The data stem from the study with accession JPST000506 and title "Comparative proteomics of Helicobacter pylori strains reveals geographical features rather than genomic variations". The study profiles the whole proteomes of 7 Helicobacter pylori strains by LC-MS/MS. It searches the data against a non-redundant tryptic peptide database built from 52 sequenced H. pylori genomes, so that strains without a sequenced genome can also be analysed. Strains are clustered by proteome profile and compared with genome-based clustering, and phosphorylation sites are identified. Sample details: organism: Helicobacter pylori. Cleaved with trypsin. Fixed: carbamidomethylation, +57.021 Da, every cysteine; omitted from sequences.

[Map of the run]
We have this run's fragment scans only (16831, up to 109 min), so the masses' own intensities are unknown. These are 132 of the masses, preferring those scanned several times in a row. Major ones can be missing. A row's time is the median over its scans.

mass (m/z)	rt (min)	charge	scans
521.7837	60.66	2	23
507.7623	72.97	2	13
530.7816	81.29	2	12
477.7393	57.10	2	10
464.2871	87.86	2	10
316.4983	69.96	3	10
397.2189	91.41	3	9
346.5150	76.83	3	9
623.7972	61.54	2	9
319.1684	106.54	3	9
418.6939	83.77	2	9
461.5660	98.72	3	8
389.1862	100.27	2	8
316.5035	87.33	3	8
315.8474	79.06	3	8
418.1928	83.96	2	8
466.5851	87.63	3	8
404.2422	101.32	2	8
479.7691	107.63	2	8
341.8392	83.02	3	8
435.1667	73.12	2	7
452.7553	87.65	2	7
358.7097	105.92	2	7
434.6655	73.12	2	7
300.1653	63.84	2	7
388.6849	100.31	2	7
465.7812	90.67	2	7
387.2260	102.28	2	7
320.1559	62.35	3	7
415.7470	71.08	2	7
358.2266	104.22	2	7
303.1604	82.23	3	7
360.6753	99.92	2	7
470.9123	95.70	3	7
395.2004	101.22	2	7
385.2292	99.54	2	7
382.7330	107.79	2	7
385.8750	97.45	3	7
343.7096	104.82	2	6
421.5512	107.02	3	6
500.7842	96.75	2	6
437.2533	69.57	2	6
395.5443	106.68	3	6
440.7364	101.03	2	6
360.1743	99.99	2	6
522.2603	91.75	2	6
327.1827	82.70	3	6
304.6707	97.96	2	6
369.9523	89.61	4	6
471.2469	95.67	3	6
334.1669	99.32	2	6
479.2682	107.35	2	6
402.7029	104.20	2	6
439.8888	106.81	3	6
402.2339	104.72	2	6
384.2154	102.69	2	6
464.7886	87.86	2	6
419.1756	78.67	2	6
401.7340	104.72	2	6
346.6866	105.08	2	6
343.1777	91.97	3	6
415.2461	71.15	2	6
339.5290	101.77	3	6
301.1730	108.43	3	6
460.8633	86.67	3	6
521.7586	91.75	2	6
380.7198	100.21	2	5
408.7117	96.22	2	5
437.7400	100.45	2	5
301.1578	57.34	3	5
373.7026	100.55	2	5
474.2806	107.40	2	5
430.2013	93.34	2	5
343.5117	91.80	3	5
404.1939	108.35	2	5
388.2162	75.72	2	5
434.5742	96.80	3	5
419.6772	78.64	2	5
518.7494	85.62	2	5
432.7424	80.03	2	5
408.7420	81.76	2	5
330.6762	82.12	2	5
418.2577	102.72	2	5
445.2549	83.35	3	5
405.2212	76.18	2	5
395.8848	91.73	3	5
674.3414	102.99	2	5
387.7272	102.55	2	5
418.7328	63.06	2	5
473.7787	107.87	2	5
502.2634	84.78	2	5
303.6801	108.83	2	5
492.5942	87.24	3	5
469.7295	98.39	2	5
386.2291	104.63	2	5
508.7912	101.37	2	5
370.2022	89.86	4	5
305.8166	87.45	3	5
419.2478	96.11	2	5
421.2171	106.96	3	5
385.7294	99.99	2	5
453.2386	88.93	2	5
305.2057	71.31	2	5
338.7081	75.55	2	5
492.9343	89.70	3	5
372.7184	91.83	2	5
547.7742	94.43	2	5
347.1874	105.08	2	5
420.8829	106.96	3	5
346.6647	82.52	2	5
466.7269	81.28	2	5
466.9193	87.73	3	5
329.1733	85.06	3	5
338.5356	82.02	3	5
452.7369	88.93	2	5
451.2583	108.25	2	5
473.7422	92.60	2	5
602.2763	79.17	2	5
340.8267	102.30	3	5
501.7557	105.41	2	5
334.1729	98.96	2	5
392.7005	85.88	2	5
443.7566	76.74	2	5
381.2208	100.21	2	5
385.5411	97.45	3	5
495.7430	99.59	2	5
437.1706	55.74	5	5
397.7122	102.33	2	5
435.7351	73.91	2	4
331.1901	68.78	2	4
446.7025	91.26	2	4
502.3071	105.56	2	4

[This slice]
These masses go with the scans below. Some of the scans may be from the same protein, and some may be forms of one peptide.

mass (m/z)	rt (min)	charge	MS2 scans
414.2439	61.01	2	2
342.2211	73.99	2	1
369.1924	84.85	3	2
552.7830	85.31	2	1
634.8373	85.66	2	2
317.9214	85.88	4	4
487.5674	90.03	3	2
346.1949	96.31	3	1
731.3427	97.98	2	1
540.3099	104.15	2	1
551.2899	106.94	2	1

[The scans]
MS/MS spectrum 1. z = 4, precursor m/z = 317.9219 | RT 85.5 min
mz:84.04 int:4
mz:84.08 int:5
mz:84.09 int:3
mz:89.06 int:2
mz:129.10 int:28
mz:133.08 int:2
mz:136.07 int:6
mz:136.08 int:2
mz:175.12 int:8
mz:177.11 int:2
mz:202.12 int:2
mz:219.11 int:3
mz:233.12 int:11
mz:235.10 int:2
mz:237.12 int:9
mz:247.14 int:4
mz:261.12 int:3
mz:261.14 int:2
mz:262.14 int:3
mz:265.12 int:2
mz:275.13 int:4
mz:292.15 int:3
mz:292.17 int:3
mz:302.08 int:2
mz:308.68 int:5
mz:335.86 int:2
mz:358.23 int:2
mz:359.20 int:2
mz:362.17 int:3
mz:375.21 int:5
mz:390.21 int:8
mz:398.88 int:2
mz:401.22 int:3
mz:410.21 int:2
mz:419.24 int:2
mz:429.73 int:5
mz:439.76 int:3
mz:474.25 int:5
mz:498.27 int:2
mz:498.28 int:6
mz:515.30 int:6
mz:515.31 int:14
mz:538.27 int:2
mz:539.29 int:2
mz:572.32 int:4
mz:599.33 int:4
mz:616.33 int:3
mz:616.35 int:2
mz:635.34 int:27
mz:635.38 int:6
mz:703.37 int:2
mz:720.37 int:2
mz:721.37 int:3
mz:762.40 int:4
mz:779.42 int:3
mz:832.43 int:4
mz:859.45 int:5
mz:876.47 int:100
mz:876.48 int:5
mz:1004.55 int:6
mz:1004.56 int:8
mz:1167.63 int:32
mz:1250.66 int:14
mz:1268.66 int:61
Shortlist:
  TYKPYTPSRR, high, 99%
From: Large ribosomal subunit protein uL2 (rplB, P56030)
Annotated peaks:
84.08	K-NH3 immonium
175.12	y1
237.12	a2
261.12	int. PY
265.12	b2
308.68	y5^2+
362.17	int. PYT
390.21	y6^2+
401.22	y3-NH3
429.73	y7-H2O^2+
498.28	y4-NH3
515.31	y4
599.33	y5-NH3
616.35	y5
762.40	y6-NH3
779.42	y6
859.45	y7-NH3
876.47	y7
1004.56	y8
1167.63	y9

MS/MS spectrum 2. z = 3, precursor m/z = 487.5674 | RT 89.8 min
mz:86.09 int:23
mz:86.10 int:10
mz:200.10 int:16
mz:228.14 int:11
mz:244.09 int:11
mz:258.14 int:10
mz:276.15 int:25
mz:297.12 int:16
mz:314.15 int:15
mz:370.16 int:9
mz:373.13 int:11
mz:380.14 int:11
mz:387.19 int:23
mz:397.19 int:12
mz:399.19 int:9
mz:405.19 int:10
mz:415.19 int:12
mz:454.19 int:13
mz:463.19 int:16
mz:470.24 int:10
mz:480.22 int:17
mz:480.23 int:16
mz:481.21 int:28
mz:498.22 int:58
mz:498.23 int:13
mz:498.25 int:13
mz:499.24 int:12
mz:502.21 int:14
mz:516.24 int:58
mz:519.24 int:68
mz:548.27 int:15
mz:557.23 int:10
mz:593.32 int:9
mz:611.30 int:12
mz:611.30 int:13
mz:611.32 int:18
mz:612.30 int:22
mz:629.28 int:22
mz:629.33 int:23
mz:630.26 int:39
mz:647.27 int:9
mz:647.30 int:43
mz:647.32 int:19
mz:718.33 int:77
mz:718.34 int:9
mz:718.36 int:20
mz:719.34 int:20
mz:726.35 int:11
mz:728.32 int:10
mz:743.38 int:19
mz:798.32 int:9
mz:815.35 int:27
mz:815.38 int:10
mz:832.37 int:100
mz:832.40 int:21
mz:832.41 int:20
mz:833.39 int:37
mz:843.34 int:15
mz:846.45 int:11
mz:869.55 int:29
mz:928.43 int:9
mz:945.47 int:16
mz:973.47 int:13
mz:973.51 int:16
Shortlist:
  QANTTLNAQNEEK, high, 99%
From: DUF904 domain-containing protein (DD776_02260, A0A3N5C890)
Annotated peaks:
86.09	L/I immonium
200.10	b2
258.14	y2-H2O
276.15	y2
297.12	b3-NH3
314.15	b3
387.19	y3-H2O
405.19	y3
415.19	b4
498.23	b5-H2O
502.21	y4-NH3
516.24	b5
519.24	y4
611.32	b6-H2O
612.30	b6-NH3
629.28	y5-H2O
629.33	b6
630.26	y5-NH3
647.30	y5
718.34	y6
726.35	b7-NH3
743.38	b7
815.35	y7-NH3
832.37	y7
928.43	y8-NH3
945.47	y8

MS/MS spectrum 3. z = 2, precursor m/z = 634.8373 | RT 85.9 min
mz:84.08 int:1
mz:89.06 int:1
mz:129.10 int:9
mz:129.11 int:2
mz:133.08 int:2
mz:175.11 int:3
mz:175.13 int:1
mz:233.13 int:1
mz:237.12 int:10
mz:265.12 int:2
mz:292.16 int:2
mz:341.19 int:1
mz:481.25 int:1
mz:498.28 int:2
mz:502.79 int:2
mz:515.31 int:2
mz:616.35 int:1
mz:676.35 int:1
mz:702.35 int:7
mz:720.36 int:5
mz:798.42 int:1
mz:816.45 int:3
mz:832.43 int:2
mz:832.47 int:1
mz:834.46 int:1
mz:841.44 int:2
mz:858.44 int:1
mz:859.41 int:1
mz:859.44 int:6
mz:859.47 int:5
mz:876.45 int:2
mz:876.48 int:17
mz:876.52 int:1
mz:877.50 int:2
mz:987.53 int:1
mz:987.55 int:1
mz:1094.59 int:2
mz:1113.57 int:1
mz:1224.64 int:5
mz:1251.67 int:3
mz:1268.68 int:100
The same neutral mass as scan 1, at another charge and at about the same time. Recurring here: that scan's b2, y4, y5 and y7.
Shortlist:
  TYKPYTPSRR, fairly high, 90%
From: Large ribosomal subunit protein uL2 (rplB, P56030)
Annotated peaks:
84.08	K-NH3 immonium
237.12	a2
265.12	b2
498.28	y4-NH3
502.79	y8^2+
515.31	y4
616.35	y5
702.35	int. PYTPSR
858.44	y7-H2O
859.44	y7-NH3
876.48	y7
987.53	y8-NH3
1268.68	precursor

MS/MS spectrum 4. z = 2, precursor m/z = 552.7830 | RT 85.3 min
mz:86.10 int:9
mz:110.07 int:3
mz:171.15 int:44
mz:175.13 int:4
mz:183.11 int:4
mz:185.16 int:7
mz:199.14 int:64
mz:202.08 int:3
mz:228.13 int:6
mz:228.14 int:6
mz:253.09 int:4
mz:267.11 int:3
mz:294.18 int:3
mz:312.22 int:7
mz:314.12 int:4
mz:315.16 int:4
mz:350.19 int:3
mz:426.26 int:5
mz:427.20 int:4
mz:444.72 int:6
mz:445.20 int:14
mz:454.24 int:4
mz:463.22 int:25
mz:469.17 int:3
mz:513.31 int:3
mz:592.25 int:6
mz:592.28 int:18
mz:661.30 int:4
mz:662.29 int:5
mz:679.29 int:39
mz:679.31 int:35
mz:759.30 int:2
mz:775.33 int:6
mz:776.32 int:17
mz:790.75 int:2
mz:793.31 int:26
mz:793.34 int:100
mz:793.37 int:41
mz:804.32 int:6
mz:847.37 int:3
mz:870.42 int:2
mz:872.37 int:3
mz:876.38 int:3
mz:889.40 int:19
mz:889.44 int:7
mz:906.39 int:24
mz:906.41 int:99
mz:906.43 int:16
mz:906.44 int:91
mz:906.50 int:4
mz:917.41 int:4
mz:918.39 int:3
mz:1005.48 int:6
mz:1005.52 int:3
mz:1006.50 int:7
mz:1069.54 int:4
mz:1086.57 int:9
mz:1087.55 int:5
Shortlist:
  VVINSENSSR, high, 99%
From: UvrABC system protein A (uvrA, A0AAE7PFF4)
Annotated peaks:
171.15	a2
199.14	b2
202.08	int. NS
312.22	b3
315.16	int. INS
426.26	b4
444.72	y8-H2O^2+
445.20	y8-NH3^2+
463.22	y4
513.31	b5
592.28	y5
661.30	y6-H2O
679.29	y6
775.33	y7-H2O
776.32	y7-NH3
793.34	y7
889.40	y8-NH3
906.43	y8
1005.48	y9

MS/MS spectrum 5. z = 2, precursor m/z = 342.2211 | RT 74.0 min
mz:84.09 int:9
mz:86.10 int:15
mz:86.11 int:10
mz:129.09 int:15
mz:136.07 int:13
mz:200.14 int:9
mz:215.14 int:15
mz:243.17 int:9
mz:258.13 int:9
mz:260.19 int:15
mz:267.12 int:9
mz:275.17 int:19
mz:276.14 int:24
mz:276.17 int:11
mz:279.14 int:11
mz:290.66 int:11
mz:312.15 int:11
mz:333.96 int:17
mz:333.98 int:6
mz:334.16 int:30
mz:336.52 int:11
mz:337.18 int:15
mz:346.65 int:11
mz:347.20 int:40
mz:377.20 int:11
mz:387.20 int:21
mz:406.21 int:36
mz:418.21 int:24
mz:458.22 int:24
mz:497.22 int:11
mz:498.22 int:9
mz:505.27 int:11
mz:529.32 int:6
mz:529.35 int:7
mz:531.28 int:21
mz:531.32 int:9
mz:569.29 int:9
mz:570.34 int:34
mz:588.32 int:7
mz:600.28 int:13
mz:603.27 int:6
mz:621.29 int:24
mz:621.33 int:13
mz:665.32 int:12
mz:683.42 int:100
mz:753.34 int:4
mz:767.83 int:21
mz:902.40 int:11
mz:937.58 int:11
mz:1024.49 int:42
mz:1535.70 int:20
Shortlist: no confident match

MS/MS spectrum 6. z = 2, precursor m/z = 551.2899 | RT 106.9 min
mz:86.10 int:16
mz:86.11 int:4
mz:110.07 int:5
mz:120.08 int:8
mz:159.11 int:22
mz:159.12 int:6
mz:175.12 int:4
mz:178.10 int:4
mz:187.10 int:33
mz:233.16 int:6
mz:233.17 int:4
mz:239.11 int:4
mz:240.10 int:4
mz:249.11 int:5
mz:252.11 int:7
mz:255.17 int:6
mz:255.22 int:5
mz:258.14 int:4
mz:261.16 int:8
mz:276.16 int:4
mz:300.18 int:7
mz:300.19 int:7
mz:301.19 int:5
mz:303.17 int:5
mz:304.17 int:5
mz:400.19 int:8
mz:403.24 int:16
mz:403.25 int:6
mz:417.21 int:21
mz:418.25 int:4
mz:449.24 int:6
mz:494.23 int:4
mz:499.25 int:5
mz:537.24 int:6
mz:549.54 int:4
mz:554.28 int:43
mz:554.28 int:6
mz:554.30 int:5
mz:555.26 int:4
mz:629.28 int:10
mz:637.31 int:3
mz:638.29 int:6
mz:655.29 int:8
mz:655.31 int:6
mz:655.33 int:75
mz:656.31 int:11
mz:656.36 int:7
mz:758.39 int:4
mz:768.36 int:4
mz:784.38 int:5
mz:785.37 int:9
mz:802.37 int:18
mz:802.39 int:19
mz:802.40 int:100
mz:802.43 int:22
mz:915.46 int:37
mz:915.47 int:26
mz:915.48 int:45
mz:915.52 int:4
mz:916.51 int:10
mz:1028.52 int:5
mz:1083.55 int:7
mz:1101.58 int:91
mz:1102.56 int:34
Shortlist:
  SVIFTHNQR, high, 99%
From: Diaminohydroxyphosphoribosylaminopyrimidine deaminase / 5-amino-6-(5-phosphoribosylamino)uracil reductase (A0A6F8EFU3)
Annotated peaks:
86.10	L/I immonium
110.07	H immonium
120.08	F immonium
175.12	y1
239.11	int. TH
261.16	int. IF
300.19	b3
303.17	y2
400.19	y3-NH3
417.21	y3
449.24	y7-H2O^2+
537.24	y4-NH3
554.28	y4
637.31	y5-H2O
638.29	y5-NH3
655.33	y5
784.38	y6-H2O
785.37	y6-NH3
802.40	y6
915.48	y7
1101.58	precursor

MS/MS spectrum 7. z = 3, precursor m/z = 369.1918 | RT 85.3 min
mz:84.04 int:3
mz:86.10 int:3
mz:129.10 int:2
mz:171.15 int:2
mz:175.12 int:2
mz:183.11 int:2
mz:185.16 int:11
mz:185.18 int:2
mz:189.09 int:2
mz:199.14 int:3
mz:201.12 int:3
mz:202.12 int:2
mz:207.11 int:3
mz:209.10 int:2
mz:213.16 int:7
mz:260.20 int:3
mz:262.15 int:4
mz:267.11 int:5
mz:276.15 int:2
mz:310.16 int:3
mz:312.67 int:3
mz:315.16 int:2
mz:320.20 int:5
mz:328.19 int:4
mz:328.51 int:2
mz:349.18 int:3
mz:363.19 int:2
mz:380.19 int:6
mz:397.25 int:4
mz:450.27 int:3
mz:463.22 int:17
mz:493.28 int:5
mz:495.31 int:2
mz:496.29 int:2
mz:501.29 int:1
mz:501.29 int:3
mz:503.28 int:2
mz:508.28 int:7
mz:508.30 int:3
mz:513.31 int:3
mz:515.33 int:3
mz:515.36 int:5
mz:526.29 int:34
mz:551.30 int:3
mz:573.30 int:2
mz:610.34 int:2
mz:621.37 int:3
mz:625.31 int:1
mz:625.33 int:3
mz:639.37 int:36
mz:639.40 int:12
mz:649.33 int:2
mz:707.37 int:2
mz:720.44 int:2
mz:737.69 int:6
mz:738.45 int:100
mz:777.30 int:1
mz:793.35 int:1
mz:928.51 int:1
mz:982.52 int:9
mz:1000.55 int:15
Shortlist:
  VVINSENSSR via the M+1 peak, fairly high, 85%
From: UvrABC system protein A (uvrA, A0AAE7PFF4)
Annotated peaks:
84.04	E-H2O immonium
171.15	a2
175.12	y1
262.15	y2
349.18	y3
363.19	precursor-NH3^3+
463.22	y4
496.29	b5-NH3
513.31	b5
625.33	b6-NH3
793.35	y7

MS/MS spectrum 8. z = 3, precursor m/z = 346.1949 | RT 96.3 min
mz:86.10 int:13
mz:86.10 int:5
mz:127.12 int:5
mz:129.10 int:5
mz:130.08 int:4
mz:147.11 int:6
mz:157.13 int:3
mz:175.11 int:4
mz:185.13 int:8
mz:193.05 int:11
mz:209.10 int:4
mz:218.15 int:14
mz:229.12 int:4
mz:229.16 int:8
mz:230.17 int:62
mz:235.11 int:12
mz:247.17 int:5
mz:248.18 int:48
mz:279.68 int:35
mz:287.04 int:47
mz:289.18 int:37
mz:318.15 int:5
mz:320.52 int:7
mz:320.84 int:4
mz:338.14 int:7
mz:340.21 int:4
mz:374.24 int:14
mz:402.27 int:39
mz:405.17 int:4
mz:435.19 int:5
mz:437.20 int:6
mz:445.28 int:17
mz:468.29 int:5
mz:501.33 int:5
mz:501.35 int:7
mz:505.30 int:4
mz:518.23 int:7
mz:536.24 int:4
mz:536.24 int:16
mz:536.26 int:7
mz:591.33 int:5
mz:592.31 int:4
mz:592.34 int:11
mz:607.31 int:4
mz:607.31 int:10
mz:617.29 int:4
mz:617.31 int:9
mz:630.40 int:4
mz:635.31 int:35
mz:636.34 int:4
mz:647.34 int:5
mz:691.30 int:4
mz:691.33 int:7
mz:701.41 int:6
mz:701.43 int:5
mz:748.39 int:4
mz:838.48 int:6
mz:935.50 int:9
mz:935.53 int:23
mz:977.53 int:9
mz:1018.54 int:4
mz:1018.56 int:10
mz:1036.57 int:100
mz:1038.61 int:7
Shortlist:
  TPHAEVLAAK, high, 99%
From: Diaminohydroxyphosphoribosylaminopyrimidine deaminase / 5-amino-6-(5-phosphoribosylamino)uracil reductase (A0A6F8EFU3)
Annotated peaks:
86.10	L/I immonium
129.10	y1-H2O
218.15	y2
289.18	y3
318.15	b3-H2O
338.14	int. HAE
402.27	y4
501.35	y5
518.23	b5-H2O
536.24	b5
607.31	a6
617.31	b6-H2O
635.31	b6
647.34	int. PHAEVL
701.41	y7
748.39	b7
838.48	y8
935.53	y9
1036.57	precursor

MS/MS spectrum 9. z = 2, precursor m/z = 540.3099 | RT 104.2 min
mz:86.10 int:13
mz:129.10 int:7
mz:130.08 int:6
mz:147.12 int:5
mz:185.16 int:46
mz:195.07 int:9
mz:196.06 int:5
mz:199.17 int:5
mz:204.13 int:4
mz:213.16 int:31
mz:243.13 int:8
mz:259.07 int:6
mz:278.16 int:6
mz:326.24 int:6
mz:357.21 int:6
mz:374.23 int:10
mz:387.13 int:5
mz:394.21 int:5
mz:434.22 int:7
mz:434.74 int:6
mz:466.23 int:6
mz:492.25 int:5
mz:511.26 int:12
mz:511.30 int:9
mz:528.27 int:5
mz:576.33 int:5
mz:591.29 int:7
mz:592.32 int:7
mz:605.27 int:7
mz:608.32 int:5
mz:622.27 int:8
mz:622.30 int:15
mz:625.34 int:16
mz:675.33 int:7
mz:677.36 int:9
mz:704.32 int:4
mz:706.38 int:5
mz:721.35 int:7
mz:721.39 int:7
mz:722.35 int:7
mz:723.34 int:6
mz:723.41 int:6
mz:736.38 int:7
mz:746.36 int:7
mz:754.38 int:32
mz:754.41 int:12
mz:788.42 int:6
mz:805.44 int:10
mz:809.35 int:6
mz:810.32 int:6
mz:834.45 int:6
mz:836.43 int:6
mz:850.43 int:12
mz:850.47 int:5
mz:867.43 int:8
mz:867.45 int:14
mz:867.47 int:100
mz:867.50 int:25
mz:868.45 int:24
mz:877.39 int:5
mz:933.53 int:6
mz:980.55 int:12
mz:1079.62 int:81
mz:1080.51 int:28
Shortlist:
  VILENHQVK, fairly high, 85%
  IVLENHQVK, very low, 10%
The evidence is split between these peptides.
From: a variant or close relative of Bifunctional protein GlmU (glmU, O25393)
Annotated peaks, assuming the first:
86.10	L/I immonium
130.08	y1-NH3
185.16	a2
213.16	b2
243.13	int. LE
326.24	b3
357.21	y3-NH3
374.23	y3
511.30	y4
608.32	y5-NH3
625.34	y5
706.38	b6
736.38	y6-H2O
754.38	y6
834.45	b7
850.43	y7-NH3
867.47	y7
933.53	b8
980.55	y8
1079.62	precursor

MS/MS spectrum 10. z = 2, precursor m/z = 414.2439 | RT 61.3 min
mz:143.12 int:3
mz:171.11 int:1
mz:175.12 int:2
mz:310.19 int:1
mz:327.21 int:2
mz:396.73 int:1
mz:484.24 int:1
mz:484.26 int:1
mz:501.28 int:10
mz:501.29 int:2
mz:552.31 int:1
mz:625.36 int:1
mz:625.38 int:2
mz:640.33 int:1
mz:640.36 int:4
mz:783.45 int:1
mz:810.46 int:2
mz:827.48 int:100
Shortlist:
  GIRPQTR, fairly high, 95%
From: Large ribosomal subunit protein uL2 (rplB, P56030)
Annotated peaks:
143.12	a2
171.11	b2
175.12	y1
310.19	b3-NH3
327.21	b3
484.26	y4-NH3
501.28	y4
640.36	y5-NH3
827.48	precursor

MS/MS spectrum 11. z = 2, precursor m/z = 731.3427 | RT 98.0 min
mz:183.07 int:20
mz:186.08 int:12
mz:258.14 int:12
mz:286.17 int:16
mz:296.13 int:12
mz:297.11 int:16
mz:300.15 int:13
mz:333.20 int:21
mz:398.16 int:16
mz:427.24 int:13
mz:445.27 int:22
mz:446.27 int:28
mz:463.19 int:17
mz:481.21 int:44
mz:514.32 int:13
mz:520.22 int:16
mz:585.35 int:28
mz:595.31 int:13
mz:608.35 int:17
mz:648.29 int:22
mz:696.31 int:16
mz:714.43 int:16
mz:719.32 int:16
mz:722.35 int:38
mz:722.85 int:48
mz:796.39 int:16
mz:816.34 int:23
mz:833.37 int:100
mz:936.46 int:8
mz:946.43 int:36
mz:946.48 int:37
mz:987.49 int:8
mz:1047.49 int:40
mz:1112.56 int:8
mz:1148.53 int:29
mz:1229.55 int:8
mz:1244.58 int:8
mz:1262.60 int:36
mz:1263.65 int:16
Against scan 2, the neutral mass is about 0.99 Da heavier. Moved by the same mass: that scan's y4 to 520.22, y5 to 648.29, y6 to 719.32, y7 to 833.37.
Shortlist:
  QANTTLNAQN[Deamidated]EEK, fairly high, 90%
From: DUF904 domain-containing protein (DD776_02260, A0A3N5C890)
Annotated peaks:
183.07	b2-NH3
398.16	b4-NH3
520.22	y4
648.29	y5
719.32	y6
722.35	precursor-H2O^2+
722.85	precursor-H2O^2+ isotope
796.39	b8-H2O
816.34	y7-NH3
833.37	y7
946.43	y8
1047.49	y9
1148.53	y10
1244.58	y11-H2O
1262.60	y11

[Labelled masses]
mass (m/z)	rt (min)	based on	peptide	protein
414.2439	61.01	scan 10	GIRPQTR	rplB
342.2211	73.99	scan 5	unknown	-
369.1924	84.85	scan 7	VVINSENSSR via the M+1 peak	uvrA
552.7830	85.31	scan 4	VVINSENSSR	uvrA
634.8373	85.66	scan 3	TYKPYTPSRR	rplB
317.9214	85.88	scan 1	TYKPYTPSRR	rplB
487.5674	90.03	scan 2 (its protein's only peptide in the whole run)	QANTTLNAQNEEK	DUF904 domain-containing protein (A0A3N5C890) (rests on one peptide)
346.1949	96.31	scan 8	TPHAEVLAAK	Diaminohydroxyphosphoribosylaminopyrimidine deaminase / 5-amino-6-(5-phosphoribosylamino)uracil reductase (A0A6F8EFU3)
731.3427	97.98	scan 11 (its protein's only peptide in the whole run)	QANTTLNAQN[Deamidated]EEK	DUF904 domain-containing protein (A0A3N5C890) (rests on one peptide)
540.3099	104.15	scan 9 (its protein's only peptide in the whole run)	VILENHQVK	a variant or close relative of glmU (rests on one peptide)
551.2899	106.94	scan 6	SVIFTHNQR	Diaminohydroxyphosphoribosylaminopyrimidine deaminase / 5-amino-6-(5-phosphoribosylamino)uracil reductase (A0A6F8EFU3)

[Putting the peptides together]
- Scans 1, 3 and 10: 2 peptides of Large ribosomal subunit protein uL2 (rplB, P56030). These scans cover residues 5-14 and 216-222 of its 276 residues.
- Scans 6 and 8: 2 peptides of Diaminohydroxyphosphoribosylaminopyrimidine deaminase / 5-amino-6-(5-phosphoribosylamino)uracil reductase (A0A6F8EFU3). These scans cover residues 50-59 and 200-208 of its 344 residues.